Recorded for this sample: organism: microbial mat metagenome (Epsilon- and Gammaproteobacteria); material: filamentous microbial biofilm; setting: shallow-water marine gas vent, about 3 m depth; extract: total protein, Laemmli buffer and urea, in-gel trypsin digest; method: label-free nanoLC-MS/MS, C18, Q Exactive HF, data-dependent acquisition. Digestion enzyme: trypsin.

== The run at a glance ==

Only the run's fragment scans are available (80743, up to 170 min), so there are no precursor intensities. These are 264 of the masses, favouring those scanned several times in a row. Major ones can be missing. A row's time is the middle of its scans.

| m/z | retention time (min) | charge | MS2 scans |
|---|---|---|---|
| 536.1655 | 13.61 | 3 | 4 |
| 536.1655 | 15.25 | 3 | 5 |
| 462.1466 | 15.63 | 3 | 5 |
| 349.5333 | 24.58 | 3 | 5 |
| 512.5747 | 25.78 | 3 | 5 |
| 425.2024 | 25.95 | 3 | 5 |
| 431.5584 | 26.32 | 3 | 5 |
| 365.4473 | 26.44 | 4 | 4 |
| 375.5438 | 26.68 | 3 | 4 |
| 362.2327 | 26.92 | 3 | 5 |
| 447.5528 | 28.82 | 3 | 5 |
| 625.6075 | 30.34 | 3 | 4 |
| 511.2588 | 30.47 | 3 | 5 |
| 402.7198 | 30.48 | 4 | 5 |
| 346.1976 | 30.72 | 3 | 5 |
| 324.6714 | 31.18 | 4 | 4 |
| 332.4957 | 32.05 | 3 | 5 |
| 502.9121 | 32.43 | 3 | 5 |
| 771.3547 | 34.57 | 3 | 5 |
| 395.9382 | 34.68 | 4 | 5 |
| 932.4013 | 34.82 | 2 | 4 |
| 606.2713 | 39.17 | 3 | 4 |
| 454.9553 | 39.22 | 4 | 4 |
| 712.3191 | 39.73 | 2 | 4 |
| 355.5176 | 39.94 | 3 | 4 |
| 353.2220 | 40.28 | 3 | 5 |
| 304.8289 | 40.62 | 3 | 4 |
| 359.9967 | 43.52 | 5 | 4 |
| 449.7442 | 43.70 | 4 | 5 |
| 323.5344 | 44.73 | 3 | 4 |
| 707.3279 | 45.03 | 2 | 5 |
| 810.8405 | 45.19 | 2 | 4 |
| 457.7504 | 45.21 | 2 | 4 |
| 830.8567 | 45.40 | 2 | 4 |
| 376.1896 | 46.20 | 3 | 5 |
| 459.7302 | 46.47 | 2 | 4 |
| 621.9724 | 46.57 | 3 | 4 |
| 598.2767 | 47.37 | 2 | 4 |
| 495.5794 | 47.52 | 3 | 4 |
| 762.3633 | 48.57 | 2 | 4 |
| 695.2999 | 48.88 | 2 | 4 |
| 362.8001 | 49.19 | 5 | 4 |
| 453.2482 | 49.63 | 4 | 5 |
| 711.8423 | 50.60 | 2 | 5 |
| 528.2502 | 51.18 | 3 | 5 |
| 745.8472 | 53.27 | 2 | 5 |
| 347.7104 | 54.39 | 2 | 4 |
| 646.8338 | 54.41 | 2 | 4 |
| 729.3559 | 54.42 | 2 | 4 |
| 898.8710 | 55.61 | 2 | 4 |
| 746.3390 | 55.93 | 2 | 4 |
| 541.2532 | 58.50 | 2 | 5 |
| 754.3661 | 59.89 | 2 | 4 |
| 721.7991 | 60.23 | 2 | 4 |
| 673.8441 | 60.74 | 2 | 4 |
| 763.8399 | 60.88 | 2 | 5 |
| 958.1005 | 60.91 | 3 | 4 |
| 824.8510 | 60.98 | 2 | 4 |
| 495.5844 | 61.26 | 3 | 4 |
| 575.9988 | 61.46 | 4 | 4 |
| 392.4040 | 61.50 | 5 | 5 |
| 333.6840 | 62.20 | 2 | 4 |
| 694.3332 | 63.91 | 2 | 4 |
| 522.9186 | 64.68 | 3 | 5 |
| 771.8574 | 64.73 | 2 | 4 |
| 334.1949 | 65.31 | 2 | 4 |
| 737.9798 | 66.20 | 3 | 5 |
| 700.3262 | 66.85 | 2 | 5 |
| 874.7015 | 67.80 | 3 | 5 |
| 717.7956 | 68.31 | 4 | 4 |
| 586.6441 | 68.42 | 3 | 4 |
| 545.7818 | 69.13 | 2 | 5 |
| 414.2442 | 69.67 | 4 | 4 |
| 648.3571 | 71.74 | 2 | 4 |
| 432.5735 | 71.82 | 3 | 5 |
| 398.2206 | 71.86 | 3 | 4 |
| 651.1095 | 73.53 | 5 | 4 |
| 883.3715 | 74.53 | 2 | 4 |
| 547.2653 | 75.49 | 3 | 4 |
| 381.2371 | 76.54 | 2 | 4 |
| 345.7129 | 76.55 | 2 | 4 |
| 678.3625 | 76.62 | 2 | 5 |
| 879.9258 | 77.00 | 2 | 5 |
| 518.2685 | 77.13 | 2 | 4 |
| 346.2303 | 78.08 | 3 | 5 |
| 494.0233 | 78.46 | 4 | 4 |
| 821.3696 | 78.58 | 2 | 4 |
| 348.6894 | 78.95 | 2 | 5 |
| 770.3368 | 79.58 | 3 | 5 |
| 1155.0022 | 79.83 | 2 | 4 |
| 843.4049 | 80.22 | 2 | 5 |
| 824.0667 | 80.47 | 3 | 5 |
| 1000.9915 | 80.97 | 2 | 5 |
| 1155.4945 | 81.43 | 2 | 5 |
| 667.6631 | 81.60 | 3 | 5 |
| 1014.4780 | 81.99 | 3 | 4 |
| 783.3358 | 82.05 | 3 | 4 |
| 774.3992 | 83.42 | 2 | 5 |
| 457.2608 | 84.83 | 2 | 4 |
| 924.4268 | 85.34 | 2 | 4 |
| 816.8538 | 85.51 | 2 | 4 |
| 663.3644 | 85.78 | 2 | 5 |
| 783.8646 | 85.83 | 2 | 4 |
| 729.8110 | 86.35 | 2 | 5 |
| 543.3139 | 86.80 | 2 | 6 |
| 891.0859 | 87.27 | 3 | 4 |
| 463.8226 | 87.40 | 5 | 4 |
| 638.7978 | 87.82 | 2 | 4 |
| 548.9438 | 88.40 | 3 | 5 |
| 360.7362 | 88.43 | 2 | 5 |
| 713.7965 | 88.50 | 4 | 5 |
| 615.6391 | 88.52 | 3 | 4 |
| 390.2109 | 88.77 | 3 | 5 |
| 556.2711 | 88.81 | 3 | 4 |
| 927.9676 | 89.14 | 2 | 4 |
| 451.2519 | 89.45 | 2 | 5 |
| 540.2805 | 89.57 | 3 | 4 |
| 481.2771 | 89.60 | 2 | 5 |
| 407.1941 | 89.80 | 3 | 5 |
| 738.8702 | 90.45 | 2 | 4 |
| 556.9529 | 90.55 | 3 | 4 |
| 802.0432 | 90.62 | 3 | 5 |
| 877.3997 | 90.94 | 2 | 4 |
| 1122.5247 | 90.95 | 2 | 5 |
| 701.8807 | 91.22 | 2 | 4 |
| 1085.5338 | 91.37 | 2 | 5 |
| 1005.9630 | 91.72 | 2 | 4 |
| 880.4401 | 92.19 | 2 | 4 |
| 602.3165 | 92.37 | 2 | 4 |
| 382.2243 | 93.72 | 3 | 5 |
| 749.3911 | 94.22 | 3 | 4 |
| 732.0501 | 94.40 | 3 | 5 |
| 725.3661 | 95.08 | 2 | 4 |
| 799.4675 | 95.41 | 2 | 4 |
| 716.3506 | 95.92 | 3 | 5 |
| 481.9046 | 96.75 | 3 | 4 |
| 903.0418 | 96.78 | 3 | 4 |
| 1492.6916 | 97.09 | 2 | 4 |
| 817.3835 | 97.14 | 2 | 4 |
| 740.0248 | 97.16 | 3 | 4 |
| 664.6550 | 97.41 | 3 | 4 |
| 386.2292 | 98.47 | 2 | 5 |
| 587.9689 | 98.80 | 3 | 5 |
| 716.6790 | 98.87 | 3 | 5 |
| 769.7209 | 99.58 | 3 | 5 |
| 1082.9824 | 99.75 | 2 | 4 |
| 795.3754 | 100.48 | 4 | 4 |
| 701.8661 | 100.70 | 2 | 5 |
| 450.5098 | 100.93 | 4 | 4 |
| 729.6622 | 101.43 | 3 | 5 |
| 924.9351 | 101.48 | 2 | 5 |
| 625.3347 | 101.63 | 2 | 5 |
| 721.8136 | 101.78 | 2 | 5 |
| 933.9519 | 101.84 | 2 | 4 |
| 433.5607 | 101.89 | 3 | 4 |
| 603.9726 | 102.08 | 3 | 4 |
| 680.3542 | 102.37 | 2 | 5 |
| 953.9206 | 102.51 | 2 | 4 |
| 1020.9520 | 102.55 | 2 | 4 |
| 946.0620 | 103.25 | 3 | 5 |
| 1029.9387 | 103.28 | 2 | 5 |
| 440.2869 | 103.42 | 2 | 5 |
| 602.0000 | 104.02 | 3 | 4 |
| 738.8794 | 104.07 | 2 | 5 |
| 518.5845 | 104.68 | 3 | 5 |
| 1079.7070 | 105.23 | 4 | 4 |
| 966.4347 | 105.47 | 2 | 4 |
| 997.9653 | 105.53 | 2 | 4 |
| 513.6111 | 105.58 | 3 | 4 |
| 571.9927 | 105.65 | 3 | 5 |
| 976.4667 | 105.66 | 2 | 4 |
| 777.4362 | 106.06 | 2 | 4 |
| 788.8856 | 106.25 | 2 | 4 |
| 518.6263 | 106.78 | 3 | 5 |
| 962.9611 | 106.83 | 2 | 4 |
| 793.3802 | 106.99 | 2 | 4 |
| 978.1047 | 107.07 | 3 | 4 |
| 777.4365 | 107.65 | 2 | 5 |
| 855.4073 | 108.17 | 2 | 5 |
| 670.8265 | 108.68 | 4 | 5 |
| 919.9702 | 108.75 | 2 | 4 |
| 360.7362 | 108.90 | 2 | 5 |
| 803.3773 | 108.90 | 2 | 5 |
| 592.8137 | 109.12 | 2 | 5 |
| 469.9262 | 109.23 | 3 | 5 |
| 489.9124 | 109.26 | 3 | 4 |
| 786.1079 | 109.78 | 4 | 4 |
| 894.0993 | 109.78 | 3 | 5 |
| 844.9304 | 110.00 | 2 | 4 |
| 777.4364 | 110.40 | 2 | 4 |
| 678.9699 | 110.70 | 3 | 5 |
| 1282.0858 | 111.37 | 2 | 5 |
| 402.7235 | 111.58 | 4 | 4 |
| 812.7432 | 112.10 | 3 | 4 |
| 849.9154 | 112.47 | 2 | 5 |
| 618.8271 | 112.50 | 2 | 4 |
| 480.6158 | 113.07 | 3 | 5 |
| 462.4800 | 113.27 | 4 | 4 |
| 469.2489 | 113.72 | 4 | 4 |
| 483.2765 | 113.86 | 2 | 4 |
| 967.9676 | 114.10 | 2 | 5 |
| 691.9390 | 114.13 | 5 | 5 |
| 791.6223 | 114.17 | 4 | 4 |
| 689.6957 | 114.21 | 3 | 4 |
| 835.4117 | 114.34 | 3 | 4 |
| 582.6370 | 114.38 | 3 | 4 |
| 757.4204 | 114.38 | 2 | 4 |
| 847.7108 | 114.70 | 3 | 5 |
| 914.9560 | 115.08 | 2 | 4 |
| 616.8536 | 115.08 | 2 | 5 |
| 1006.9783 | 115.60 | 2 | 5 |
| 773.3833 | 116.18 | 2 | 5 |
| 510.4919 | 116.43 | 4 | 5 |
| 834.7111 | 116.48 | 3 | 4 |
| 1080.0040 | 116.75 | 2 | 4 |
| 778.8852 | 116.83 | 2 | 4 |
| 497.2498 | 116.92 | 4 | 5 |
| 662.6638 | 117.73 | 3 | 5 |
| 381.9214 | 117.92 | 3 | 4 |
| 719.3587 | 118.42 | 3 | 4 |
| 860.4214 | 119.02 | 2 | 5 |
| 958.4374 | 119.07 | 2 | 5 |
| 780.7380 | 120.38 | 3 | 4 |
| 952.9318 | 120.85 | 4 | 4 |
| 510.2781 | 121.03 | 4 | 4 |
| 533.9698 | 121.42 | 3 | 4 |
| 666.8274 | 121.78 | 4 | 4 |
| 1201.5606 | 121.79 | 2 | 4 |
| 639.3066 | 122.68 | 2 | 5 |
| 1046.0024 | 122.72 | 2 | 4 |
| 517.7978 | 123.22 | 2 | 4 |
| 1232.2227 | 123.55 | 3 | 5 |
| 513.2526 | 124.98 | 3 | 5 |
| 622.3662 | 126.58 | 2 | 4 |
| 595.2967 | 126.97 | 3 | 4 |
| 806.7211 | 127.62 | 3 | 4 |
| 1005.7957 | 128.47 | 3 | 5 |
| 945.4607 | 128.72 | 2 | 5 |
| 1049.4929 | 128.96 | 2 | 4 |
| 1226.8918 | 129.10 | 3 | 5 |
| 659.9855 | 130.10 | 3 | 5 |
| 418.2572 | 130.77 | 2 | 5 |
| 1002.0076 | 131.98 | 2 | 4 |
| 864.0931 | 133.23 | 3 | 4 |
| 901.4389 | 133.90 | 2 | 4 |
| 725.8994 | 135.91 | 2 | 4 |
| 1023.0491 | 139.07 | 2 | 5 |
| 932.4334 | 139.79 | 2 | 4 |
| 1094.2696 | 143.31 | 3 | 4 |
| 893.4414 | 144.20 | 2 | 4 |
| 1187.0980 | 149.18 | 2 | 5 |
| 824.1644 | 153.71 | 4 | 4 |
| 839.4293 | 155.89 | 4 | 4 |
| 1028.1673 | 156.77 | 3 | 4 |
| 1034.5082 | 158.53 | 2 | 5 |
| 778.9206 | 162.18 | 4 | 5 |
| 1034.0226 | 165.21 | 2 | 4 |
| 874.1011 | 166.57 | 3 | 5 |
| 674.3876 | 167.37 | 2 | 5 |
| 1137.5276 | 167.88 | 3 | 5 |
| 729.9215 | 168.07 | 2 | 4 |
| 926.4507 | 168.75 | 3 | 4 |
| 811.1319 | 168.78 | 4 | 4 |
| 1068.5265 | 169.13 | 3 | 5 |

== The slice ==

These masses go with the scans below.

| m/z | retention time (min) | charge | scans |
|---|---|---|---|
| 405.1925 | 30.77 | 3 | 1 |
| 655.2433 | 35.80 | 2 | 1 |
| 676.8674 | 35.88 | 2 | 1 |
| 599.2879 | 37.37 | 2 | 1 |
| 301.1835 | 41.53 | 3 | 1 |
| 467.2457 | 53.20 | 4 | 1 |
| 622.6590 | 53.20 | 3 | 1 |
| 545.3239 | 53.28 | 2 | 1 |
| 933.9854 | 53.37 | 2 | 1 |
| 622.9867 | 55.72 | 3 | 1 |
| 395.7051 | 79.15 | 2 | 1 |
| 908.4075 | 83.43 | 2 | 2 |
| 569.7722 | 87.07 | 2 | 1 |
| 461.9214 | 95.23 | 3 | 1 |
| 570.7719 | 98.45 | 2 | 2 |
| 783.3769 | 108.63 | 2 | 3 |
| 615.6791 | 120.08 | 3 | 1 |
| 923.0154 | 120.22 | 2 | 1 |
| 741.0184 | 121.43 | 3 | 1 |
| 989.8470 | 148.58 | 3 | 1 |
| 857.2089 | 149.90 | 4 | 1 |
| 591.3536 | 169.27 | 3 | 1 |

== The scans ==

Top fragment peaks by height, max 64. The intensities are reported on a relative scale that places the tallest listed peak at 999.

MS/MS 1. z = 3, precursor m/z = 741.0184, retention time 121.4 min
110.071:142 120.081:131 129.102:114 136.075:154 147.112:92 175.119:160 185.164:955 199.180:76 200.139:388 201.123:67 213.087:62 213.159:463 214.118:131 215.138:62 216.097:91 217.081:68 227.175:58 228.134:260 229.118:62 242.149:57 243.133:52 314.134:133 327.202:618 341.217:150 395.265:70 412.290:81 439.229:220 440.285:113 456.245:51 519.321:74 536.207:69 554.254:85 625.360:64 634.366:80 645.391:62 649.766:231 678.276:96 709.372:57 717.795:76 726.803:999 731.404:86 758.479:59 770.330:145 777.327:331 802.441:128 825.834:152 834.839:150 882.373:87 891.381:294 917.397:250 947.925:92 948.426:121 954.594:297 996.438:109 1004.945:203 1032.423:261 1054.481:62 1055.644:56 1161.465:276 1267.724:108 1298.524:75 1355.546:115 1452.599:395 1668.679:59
First choice: IVNLLDTPGHEDFSEDTYR [98%]
Annotated peaks:
726.80: y12++
185.16: a2+
327.20: b3+
213.16: b2+
1452.60: y12+
200.14: int. NL-CO
777.33: y13++
891.38: y15++
1161.47: y9+
1032.42: y8+
228.13: int. NL
917.40: y7+
649.77: y10++
439.23: y3+
1004.95: y17++
175.12: y1+
136.08: imm(Y)
825.83: y14-H2O++
341.22: int. NLL
834.84: y14++
770.33: y6+
110.07: imm(H)
314.13: int. DTP
214.12: int. VN
120.08: imm(F)
948.43: y16++ M+1
1355.55: y11+
440.29: b4+
996.44: y17-NH3++
678.28: y11++
947.93: y16++
882.37: y15-H2O++
554.25: y4+
412.29: a4+
199.18: int. LL-CO
717.80: y12-H2O++
1298.52: y10+
536.21: int. PGHED
217.08: int. DT
201.12: int. LD-CO
1054.48: y18++
229.12: int. LD
1668.68: y14+
227.18: int. LL
456.25: int. NLLD

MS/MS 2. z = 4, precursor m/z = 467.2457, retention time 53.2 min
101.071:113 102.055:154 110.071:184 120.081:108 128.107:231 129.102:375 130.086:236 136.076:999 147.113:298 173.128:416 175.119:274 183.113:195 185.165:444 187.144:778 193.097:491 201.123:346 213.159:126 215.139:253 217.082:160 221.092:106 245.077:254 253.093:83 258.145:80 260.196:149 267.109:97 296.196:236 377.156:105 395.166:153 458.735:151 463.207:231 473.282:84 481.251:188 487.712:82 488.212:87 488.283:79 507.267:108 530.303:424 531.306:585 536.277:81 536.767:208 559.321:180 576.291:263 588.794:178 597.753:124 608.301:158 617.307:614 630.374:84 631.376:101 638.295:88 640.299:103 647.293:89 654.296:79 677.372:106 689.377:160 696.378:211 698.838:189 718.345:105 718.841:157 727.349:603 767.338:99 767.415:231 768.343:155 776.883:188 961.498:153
First choice: VTIVGYGSQGHAHANNLK [99%]
Annotated peaks:
136.08: imm(Y)
187.14: int. TI-CO
617.31: y12++
727.35: y14++
193.10: int. GY-CO
185.17: int. IV-CO
173.13: a2+
129.10: y1-H2O+
201.12: b2+
147.11: y1+
215.14: int. TI
296.20: b3-H2O+
130.09: y1-NH3+
767.42: y7+
696.38: y6+
536.77: y10-NH3++
183.11: b2-H2O+
698.84: y13++
776.88: y15++
481.25: y9++
110.07: imm(H)
559.32: y5+
588.79: y11++
608.30: y12-H2O++
718.84: y14-NH3++
961.50: y9+
260.20: y2+
213.16: int. IV
101.07: imm(Q)
221.09: int. GY
718.35: y14-H2O++
488.28: y4+

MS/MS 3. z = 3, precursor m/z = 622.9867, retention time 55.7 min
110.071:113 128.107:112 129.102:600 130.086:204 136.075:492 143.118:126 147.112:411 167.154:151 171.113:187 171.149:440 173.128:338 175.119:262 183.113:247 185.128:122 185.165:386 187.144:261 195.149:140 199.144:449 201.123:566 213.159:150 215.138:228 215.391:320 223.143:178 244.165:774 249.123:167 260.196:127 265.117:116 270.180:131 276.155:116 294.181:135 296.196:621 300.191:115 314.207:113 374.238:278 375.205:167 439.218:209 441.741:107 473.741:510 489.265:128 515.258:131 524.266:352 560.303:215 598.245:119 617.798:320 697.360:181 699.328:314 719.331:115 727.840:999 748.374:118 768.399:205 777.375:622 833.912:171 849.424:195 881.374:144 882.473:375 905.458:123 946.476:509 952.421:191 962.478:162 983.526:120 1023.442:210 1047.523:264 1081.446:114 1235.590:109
Relative to scan 2, this peptide measures about 0.98 Da heavier. The peaks in common include that scan's b2+, y1+ and y2+. Moved by the same mass, divided by the ion's charge: scan 2's y4+ to 489.27, y5+ to 560.30, y6+ to 697.36, y7+ to 768.40, y12++ to 617.80.
First choice: VTIVGYGSQGHAHAN[Deamidated]NLK [90%]; or VTIVGYGSQGHAHANN[Deamidated]LK [10%]
Annotated peaks, assuming the first:
727.84: y14++
777.38: y15++
296.20: b3-H2O+
129.10: y1-H2O+
201.12: b2+
136.08: imm(Y)
147.11: y1+
185.17: int. IV-CO
173.13: a2+
617.80: y12++
699.33: y13++
374.24: y3+
187.14: int. TI-CO
183.11: b2-H2O+
215.14: int. TI
560.30: y5+
768.40: y7+
130.09: y1-NH3+
697.36: y6+
833.91: y16++
213.16: int. IV
270.18: int. IVG
489.27: y4+
260.20: y2+
719.33: y14-NH3++
110.07: imm(H)
314.21: b3+

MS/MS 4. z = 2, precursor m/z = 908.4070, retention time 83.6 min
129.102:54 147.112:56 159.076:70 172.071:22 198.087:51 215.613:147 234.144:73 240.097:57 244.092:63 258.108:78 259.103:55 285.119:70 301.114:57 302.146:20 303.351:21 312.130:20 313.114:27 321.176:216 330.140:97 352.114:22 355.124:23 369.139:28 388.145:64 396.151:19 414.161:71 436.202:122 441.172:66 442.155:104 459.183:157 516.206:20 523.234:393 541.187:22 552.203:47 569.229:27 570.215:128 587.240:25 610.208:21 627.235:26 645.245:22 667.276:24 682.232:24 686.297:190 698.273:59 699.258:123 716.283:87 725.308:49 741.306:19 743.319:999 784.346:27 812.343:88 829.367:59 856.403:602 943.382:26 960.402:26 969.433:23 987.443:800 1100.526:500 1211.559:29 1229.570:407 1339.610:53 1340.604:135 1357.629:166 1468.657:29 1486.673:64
First choice: ASGNQ[Deamidated]QEIM[Oxidation]LGYSDSAK [90%]
Annotated peaks:
987.44: y9+
1100.53: y10+
1229.57: y11+
1357.63: y12+
459.18: b5+
1340.60: y12-NH3+
570.22: b6-NH3+
699.26: b7-NH3+
442.16: b5-NH3+
330.14: b4+
812.34: b8-NH3+
716.28: b7+
258.11: int. Q[Deamidated]Q
159.08: b2+
441.17: b5-H2O+
1486.67: y13+
388.15: int. SGNQ[Deamidated]
244.09: int. NQ[Deamidated]
829.37: b8+
698.27: b7-H2O+
301.11: int. GNQ[Deamidated]
147.11: y1+
259.10: int. SGN
129.10: y1-H2O+
1339.61: y12-H2O+
198.09: b3-H2O+
1211.56: y11-H2O+
1468.66: y13-H2O+
569.23: b6-H2O+
313.11: b4-NH3+
587.24: b6+
969.43: y9-H2O+
172.07: int. GN
302.15: a4+
312.13: b4-H2O+

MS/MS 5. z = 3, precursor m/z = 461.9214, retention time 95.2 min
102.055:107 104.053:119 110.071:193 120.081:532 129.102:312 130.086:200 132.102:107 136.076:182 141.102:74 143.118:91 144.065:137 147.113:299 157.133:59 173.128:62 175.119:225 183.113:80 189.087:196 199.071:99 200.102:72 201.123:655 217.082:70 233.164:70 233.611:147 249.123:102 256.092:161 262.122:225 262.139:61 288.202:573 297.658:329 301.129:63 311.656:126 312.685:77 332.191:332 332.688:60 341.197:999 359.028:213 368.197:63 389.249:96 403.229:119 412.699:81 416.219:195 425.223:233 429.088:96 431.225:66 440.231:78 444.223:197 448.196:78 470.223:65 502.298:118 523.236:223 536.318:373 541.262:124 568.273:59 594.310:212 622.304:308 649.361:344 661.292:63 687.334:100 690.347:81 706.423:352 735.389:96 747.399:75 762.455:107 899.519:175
First choice: RDHGGVIFVDLR [75%]; or RDHGGVLFVDLR [25%]
Annotated peaks, assuming the first:
288.20: y2+
120.08: imm(F)
649.36: y5+
622.30: b6+
175.12: y1+
262.12: b5++
523.24: b5+
594.31: a6+
110.07: imm(H)
233.61: b4++
311.66: b6++
403.23: y3+
502.30: y4+
762.46: y6+
735.39: b7+
368.20: b7++

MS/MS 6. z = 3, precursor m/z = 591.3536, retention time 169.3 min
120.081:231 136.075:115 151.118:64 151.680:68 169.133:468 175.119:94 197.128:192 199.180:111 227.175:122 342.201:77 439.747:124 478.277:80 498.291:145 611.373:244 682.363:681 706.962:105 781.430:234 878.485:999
First choice: ILDVVALAVPVGFVFGR [99%]
Annotated peaks:
878.49: y8+
682.36: y6+
169.13: int. VP-CO
611.37: b6+
781.43: y7+
120.08: imm(F)
197.13: int. VP
439.75: y8++
227.18: b2+
199.18: a2+
175.12: y1+
478.28: y4+
342.20: b3+

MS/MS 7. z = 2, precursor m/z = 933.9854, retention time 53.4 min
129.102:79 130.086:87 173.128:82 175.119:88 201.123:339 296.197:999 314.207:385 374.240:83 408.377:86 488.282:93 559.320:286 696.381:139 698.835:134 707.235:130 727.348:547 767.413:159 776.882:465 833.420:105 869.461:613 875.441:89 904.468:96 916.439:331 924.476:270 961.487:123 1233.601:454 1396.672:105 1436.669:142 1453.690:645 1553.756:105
First choice: VTIVGYGSQGHAHANNLK selected as M+1 [99%]
Annotated peaks:
296.20: b3-H2O+
1453.69: y14+
727.35: y14++
776.88: y15++
1233.60: y12+
314.21: b3+
201.12: b2+
559.32: y5+
924.48: p-H2O++
767.41: y7+
1436.67: y14-NH3+
696.38: y6+
698.84: y13++
961.49: y9+
1396.67: y13+
833.42: y16++
904.47: y8+
488.28: y4+
875.44: y17-NH3++
130.09: y1-NH3+
374.24: y3+
173.13: a2+
129.10: y1-H2O+

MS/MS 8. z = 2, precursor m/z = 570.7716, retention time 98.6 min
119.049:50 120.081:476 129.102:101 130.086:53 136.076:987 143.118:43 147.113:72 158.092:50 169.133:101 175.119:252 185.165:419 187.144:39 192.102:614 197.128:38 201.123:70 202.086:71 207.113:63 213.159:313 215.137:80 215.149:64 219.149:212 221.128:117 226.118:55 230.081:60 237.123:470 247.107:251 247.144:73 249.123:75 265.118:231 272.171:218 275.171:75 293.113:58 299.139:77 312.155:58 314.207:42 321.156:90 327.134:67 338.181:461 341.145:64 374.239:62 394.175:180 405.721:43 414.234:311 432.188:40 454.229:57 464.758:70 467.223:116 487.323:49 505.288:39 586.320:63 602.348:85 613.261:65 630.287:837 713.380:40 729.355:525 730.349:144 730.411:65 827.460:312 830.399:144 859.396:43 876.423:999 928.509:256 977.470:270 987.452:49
First choice: YTFVYEYR [99%]
Annotated peaks:
876.42: y6+
136.08: imm(Y)
630.29: y4+
729.36: y5+
120.08: imm(F)
237.12: a2+
338.18: y2+
977.47: y7+
175.12: y1+
247.11: b2-H2O+
265.12: b2+
219.15: int. FV-CO
394.18: b3-H2O+
221.13: int. TF-CO
467.22: y3+
321.16: y2-NH3+
249.12: int. TF
247.14: int. FV
613.26: y4-NH3+
293.11: int. YE
158.09: y1-NH3+
859.40: y6-NH3+

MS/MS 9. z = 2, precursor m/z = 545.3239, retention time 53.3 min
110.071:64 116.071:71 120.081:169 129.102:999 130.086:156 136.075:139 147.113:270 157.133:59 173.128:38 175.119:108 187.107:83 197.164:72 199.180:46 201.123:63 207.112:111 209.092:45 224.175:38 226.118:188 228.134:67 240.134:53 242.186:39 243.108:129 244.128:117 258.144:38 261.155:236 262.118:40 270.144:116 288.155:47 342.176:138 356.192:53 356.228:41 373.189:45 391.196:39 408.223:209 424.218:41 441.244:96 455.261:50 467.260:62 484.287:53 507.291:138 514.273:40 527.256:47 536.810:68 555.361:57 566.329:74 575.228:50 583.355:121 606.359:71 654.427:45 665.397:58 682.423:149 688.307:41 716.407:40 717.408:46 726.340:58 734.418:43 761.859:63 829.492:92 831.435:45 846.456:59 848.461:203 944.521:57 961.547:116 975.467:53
First choice: KLNQVVFNK [99%]
Annotated peaks:
129.10: y1-H2O+
147.11: y1+
261.16: y2+
408.22: y3+
848.46: y7+
120.08: imm(F)
130.09: y1-NH3+
682.42: b6+
342.18: int. NQV
507.29: y4+
243.11: int. NQ
583.36: b5+
244.13: y2-NH3+
961.55: y8+
441.24: int. NQVV
829.49: b7+
566.33: b5-NH3+
606.36: y5+
536.81: p-NH3++
228.13: int. LN
467.26: b4-NH3+
665.40: b6-NH3+
944.52: y8-NH3+
555.36: a5+
356.19: int. LNQ
484.29: b4+
455.26: int. LNQV
831.44: y7-NH3+
654.43: a6+
734.42: y6+
356.23: b3+
262.12: int. FN
242.19: b2+
391.20: y3-NH3+
224.18: b2-H2O+

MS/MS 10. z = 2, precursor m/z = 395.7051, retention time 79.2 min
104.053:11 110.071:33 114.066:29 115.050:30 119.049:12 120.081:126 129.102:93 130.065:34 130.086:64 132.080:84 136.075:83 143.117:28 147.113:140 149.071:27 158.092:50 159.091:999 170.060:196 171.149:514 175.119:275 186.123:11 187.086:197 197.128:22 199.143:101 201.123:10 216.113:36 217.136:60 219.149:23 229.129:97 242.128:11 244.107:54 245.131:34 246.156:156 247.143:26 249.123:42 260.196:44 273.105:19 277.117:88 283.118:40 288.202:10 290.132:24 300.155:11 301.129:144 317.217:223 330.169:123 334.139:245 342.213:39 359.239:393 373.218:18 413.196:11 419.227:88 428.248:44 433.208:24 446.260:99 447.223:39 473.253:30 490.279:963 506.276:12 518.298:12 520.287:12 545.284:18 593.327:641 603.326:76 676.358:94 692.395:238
First choice: GGWMIAR [95%]
Annotated peaks:
159.09: imm(W)
490.28: y4+
359.24: y3+
175.12: y1+
246.16: y2+
301.13: b3+
330.17: y5-NH3++
229.13: y2-NH3+
676.36: y5+
217.14: int. MI-CO
244.11: int. GW
158.09: y1-NH3+
283.12: b3-H2O+
342.21: y3-NH3+
216.11: int. GW-CO
245.13: int. MI
473.25: y4-NH3+
115.05: b2+
104.05: imm(M)

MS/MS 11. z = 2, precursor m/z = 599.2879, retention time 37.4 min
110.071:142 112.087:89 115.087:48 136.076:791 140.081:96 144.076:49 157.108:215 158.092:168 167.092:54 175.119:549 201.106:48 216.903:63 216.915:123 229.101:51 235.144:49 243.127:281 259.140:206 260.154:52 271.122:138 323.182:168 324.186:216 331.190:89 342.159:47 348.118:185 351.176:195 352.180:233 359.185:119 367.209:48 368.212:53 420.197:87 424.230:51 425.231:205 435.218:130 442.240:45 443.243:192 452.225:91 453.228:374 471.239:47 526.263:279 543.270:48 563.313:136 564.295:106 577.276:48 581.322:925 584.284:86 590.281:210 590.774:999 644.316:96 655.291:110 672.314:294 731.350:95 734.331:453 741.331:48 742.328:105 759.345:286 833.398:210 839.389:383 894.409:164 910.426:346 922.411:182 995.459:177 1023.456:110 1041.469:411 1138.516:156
First choice: RMAPSESYTR [99%]
Annotated peaks:
590.77: p-NH3++
136.08: imm(Y)
175.12: y1+
1041.47: y9+
839.39: y7+
910.43: y8+
672.31: b6+
759.35: b7+
526.26: y4+
157.11: y1-H2O+
590.28: p-H2O++
259.14: y2-NH3+
922.41: b8+
995.46: a9+
158.09: y1-NH3+
894.41: a8+
271.12: b2-NH3+
359.19: b3+
1023.46: b9+
655.29: b6-NH3+
644.32: a6+
731.35: a7+
112.09: imm(R-NH3)
331.19: a3+
420.20: y7++
260.15: a2+
741.33: b7-H2O+
543.27: b5+
342.16: b3-NH3+

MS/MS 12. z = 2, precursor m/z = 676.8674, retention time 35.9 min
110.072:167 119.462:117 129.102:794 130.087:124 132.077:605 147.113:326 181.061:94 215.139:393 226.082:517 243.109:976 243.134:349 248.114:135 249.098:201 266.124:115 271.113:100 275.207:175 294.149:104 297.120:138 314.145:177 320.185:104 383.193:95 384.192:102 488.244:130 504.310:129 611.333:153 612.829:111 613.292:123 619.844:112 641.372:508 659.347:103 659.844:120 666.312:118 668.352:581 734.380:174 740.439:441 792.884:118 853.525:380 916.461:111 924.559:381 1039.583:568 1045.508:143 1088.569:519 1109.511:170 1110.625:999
First choice: NQADALVHQTKK [99%]
Annotated peaks:
1110.63: y10+
243.11: b2+
129.10: y1-H2O+
668.35: p-NH3++
1039.58: y9+
226.08: b2-NH3+
641.37: y5+
740.44: y6+
924.56: y8+
853.53: y7+
147.11: y1+
314.15: b3+
275.21: y2+
110.07: imm(H)
611.33: y11-NH3++
297.12: b3-NH3+
504.31: y4+
130.09: y1-NH3+
613.29: b6+
266.12: int. HQ
619.84: y11++

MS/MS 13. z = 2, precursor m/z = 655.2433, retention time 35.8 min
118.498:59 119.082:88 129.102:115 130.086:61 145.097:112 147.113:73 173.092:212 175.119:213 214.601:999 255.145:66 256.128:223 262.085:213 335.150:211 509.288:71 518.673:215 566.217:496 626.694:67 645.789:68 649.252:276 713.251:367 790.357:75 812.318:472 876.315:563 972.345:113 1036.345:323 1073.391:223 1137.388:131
First choice: ATTC[Carbamidomethyl]YM[Oxidation]C[Carbamidomethyl]AC[Carbamidomethyl]R [99%]
Annotated peaks:
876.32: y6+
566.22: y4+
812.32: y6-CH4SO+
713.25: y5+
1036.35: y7+
649.25: y5-CH4SO+
1073.39: y8-CH4SO+
256.13: b3-H2O+
518.67: y7++
175.12: y1+
262.09: int. TC[Carbamidomethyl]
173.09: b2+
335.15: y2+
1137.39: y8+
972.35: y7-CH4SO+
145.10: a2+

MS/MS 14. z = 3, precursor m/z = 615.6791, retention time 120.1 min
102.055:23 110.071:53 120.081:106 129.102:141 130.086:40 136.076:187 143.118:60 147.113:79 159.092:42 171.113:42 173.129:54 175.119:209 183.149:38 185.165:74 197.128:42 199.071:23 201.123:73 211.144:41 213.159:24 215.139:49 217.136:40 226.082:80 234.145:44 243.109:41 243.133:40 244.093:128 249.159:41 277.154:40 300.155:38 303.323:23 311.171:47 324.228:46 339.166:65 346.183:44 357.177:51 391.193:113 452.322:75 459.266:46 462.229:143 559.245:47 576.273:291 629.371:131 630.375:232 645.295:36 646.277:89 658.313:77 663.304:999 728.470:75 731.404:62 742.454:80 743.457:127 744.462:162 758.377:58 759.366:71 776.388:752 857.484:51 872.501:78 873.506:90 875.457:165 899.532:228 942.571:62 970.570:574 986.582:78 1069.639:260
First choice: KPLLYLGGGAVLSNASER [99%]
Annotated peaks:
663.30: y6+
776.39: y7+
970.57: b10+
576.27: y5+
1069.64: b11+
899.53: b9+
175.12: y1+
136.08: imm(Y)
875.46: y8+
462.23: y4+
391.19: y3+
646.28: y6-NH3+
452.32: b4+
728.47: b6+
185.17: int. VL-CO
201.12: int. LS
759.37: y7-NH3+
942.57: a10+
143.12: int. LG-CO
758.38: y7-H2O+
173.13: int. LS-CO
559.25: y5-NH3+
324.23: int. PLL
171.11: int. LG
243.11: int. GGGA
249.16: int. LY-CO
211.14: int. PL
277.15: int. LY
183.15: int. PL-CO
645.30: y6-H2O+
213.16: int. VL
102.06: imm(E)

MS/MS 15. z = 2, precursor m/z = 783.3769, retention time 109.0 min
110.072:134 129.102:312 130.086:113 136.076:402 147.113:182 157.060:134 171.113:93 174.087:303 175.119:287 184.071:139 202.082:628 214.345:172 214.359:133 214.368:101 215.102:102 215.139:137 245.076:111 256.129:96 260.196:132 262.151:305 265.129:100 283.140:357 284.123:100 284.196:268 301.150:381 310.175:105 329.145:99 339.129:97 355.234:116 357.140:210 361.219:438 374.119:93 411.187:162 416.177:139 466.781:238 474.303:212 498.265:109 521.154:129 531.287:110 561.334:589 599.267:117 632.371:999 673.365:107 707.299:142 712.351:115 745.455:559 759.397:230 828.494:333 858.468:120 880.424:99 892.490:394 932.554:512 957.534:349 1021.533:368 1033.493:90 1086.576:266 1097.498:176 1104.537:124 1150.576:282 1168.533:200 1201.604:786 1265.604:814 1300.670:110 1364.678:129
First choice: NSVDEEM[Oxidation]IASIVSR [99%]
Annotated peaks:
632.37: y6+
1265.60: y11+
1201.60: y11-CH4SO+
202.08: b2+
561.33: y5+
745.46: y7+
361.22: y3+
892.49: y8+
301.15: b3+
1021.53: y9+
283.14: b3-H2O+
957.53: y9-CH4SO+
828.49: y8-CH4SO+
262.15: y2+
174.09: a2+
175.12: y1+
1150.58: y10+
1086.58: y10-CH4SO+
474.30: y4+
416.18: b4+
184.07: b2-H2O+
1364.68: y12+
521.15: int. DEEM[Oxidation]
245.08: int. DE
1300.67: y12-CH4SO+
215.10: int. VD
284.12: b3-NH3+
374.12: int. DEE

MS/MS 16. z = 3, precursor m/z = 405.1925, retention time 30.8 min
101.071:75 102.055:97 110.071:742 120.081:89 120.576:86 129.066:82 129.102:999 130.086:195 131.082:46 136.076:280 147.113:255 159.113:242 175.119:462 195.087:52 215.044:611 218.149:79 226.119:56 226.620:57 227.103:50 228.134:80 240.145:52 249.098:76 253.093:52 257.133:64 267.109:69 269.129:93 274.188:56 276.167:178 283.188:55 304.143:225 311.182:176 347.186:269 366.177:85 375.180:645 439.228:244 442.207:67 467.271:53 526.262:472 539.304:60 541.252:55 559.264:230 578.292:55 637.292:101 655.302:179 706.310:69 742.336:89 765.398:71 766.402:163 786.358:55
Against scan 11, the neutral mass is about 15.99 Da heavier. Shared peaks include that scan's y1+ and y4+. Shifted by that mass: that scan's b3+ to 375.18, b5+ to 559.26.
First choice: RM[Oxidation]APSESYTR [99%]
Annotated peaks:
375.18: b3+
526.26: y4+
175.12: y1+
136.08: imm(Y)
347.19: a3+
439.23: y3+
559.26: b5+
304.14: b2+
655.30: y5+
276.17: y2+
311.18: b3-CH4SO+
637.29: y5-H2O+
102.06: imm(E)
742.34: y6+
541.25: b5-H2O+
240.15: b2-CH4SO+

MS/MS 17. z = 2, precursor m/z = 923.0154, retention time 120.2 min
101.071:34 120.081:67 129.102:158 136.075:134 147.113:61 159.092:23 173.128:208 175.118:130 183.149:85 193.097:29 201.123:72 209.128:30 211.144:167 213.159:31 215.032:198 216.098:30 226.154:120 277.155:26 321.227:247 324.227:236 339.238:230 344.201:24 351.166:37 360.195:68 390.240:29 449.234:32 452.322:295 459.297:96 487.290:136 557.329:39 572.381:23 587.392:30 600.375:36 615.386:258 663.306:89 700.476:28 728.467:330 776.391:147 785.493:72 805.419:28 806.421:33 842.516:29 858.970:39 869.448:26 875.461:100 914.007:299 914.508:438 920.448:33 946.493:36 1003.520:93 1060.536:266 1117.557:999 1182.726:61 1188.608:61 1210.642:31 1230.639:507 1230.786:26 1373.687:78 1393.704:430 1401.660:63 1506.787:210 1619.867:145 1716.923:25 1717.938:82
The same neutral mass as scan 14, at another charge and at about the same time. Shared peaks include scan 14's b4+, b6+, y1+, y6+, y7+ and y8+.
First choice: KPLLYLGGGAVLSNASER [99%]
Annotated peaks:
1117.56: y12+
1230.64: y13+
914.51: p-NH3++
1393.70: y14+
728.47: b6+
914.01: p-H2O++
452.32: b4+
1060.54: y11+
615.39: b5+
321.23: b3-H2O+
324.23: int. PLL
339.24: b3+
1506.79: y15+
173.13: int. LS-CO
211.14: int. PL
776.39: y7+
1619.87: y16+
487.29: int. PLLY
136.08: imm(Y)
175.12: y1+
226.15: b2+
875.46: y8+
1003.52: y10+
663.31: y6+
183.15: int. PL-CO
785.49: b7+
201.12: int. LS
1182.73: b12+
858.97: y17++
600.38: int. PLLYL
946.49: y9+
213.16: int. VL
209.13: b2-NH3+
587.39: a5+
390.24: int. LLY
842.52: b8+
700.48: a6+
277.16: int. LY
1716.92: y17+

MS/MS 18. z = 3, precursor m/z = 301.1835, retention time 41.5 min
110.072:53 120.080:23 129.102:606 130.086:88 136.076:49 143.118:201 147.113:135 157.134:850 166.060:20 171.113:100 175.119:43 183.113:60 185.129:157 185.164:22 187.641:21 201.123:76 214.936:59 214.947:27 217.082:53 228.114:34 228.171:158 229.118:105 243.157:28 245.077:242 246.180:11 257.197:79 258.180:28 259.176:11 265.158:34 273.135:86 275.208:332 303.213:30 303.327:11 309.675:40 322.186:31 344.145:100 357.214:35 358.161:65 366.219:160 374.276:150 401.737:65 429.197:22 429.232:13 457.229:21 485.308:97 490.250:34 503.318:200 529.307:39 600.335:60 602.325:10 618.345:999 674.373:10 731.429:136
First choice: AVIDEVKK [99%]
Annotated peaks:
618.35: y5+
129.10: y1-H2O+
275.21: y2+
245.08: int. DE
143.12: a2+
503.32: y4+
366.22: y6++
228.17: int. VK
374.28: y3+
731.43: y6+
147.11: y1+
229.12: int. ID
171.11: b2+
344.15: int. DEV
485.31: y4-H2O+
130.09: y1-NH3+
257.20: y2-H2O+
201.12: int. ID-CO
358.16: int. IDE
600.34: y5-H2O+
217.08: int. DE-CO
309.68: y5++
357.21: y6-H2O++
243.16: y4-H2O++
258.18: y2-NH3+
187.64: y3++
457.23: int. VIDE

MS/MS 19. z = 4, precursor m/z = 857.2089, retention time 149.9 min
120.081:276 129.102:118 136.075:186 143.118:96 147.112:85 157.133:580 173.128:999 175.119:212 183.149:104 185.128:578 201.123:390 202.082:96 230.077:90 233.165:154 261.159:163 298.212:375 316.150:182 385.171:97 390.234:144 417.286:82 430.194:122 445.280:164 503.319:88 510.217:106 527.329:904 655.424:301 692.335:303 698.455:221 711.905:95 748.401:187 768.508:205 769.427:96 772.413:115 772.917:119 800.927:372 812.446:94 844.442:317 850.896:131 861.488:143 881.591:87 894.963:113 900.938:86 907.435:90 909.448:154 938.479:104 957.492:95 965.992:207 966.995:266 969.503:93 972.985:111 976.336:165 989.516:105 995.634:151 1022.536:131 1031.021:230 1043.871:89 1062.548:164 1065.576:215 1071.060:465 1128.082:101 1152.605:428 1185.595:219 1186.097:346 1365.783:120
First choice: SIIFIDEIHTLVGAGATSGGSM[Oxidation]DAANLLKPALAR [90%]
Annotated peaks:
173.13: a2+
527.33: y5+
201.12: b2+
800.93: y16++
844.44: y17++
655.42: y6+
120.08: imm(F)
175.12: y1+
768.51: y7+
995.63: y9+
772.92: y15++ M+1
772.41: y15++
894.96: y18++
202.08: int. SGG
812.45: y17-CH4SO++
881.59: y8+

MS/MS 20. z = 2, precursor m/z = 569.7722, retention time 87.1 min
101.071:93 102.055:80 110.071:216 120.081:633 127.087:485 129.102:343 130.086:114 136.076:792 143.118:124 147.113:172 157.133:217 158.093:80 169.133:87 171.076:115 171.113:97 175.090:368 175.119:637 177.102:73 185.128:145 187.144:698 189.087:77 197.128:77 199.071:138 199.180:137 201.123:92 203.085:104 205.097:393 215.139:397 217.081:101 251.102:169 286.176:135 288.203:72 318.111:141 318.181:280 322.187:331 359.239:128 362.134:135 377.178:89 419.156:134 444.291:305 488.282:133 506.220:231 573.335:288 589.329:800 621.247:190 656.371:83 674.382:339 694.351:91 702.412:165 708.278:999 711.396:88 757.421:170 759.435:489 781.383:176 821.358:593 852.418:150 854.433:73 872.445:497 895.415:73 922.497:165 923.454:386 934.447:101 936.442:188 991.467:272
First choice: FGLLSDESDR [99%]
Annotated peaks:
708.28: y6+
175.12: y1+
120.08: imm(F)
821.36: y7+
205.10: b2+
318.18: b3+
991.47: y9+
506.22: y4+
621.25: y5+
934.45: y8+
377.18: y3+
102.06: imm(E)
158.09: y1-NH3+
177.10: a2+

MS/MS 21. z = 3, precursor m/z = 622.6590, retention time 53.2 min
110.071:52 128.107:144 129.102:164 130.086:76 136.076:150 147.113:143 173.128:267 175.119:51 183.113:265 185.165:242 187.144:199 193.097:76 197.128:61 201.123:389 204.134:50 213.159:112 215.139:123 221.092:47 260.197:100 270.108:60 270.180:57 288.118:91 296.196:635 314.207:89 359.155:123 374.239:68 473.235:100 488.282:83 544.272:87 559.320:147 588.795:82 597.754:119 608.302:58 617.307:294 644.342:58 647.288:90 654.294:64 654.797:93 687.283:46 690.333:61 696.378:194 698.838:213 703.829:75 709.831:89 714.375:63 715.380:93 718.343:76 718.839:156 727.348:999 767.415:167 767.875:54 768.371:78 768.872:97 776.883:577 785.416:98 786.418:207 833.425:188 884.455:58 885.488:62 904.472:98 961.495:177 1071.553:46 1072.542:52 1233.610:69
Same neutral mass as scan 2, at another charge and at about the same time. Recurring here: scan 2's y6+, y7+, y9+, y11++, y12++, y13++, y14++ and y15++.
First choice: VTIVGYGSQGHAHANNLK [99%]
Annotated peaks:
727.35: y14++
296.20: b3-H2O+
776.88: y15++
201.12: b2+
617.31: y12++
173.13: a2+
183.11: b2-H2O+
185.17: int. IV-CO
698.84: y13++
187.14: int. TI-CO
696.38: y6+
833.43: y16++
961.50: y9+
767.42: y7+
129.10: y1-H2O+
718.84: y14-NH3++
136.08: imm(Y)
559.32: y5+
147.11: y1+
215.14: int. TI
213.16: int. IV
260.20: y2+
904.47: y8+
768.87: y15-NH3++ M+1
314.21: b3+
488.28: y4+
588.80: y11++
768.37: y15-NH3++
130.09: y1-NH3+
193.10: int. GY-CO
718.34: y14-H2O++
1233.61: y12+
374.24: y3+
197.13: int. TI-H2O
608.30: y12-H2O++
270.18: int. IVG
767.88: y15-H2O++
110.07: imm(H)
221.09: int. GY

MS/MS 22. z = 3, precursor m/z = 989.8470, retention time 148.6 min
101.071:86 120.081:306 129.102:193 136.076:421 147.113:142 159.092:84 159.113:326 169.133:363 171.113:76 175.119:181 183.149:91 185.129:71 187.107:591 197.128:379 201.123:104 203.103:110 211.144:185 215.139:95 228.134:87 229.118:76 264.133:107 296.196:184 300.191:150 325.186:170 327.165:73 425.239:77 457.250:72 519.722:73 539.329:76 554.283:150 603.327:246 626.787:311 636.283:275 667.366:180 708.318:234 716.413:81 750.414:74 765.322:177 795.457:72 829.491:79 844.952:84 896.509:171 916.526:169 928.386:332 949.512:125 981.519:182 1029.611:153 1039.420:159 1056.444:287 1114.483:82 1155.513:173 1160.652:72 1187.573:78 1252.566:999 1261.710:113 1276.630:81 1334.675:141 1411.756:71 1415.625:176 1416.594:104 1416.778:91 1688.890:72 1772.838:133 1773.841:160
First choice: SVLPVIE[Methyl]E[Methyl]LNGLLFYPVQYEGEESSK [30%]
Annotated peaks:
1252.57: y11+
187.11: b2+
136.08: imm(Y)
197.13: int. PV
169.13: int. PV-CO
928.39: y8+
159.11: a2+
626.79: y11++
120.08: imm(F)
1056.44: y9+
636.28: y6+
708.32: y12++
129.10: y1-H2O+
211.14: int. LP
765.32: y7+
1415.63: y12+
1155.51: y10+
325.19: int. PVQ
1039.42: y9-NH3+
300.19: b3+
147.11: y1+
1334.68: y23++
183.15: int. LP-CO
228.13: int. LN
101.07: imm(Q)
171.11: int. GL
519.72: y9-H2O++

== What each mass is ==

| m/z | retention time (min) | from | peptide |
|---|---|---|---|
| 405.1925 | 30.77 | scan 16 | RM[Oxidation]APSESYTR |
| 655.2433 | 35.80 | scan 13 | ATTC[Carbamidomethyl]YM[Oxidation]C[Carbamidomethyl]AC[Carbamidomethyl]R |
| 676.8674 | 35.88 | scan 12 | NQADALVHQTKK |
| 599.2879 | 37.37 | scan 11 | RMAPSESYTR |
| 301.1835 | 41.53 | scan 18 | AVIDEVKK |
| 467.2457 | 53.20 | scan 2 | VTIVGYGSQGHAHANNLK |
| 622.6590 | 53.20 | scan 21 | VTIVGYGSQGHAHANNLK |
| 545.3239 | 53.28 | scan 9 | KLNQVVFNK |
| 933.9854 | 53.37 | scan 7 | VTIVGYGSQGHAHANNLK selected as M+1 |
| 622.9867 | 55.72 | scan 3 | VTIVGYGSQGHAHAN[Deamidated]NLK (site uncertain) |
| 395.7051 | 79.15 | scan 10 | GGWMIAR |
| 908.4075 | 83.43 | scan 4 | ASGNQ[Deamidated]QEIM[Oxidation]LGYSDSAK |
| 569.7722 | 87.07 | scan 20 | FGLLSDESDR |
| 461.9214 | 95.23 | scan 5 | RDHGGVIFVDLR (I or L uncertain) |
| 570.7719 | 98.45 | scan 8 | YTFVYEYR |
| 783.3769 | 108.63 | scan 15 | NSVDEEM[Oxidation]IASIVSR |
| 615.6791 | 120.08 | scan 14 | KPLLYLGGGAVLSNASER |
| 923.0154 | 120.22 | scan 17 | KPLLYLGGGAVLSNASER |
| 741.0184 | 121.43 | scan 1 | IVNLLDTPGHEDFSEDTYR |
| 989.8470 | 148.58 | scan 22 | SVLPVIE[Methyl]E[Methyl]LNGLLFYPVQYEGEESSK (only a guess) |
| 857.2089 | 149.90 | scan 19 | SIIFIDEIHTLVGAGATSGGSM[Oxidation]DAANLLKPALAR |
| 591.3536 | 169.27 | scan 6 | ILDVVALAVPVGFVFGR |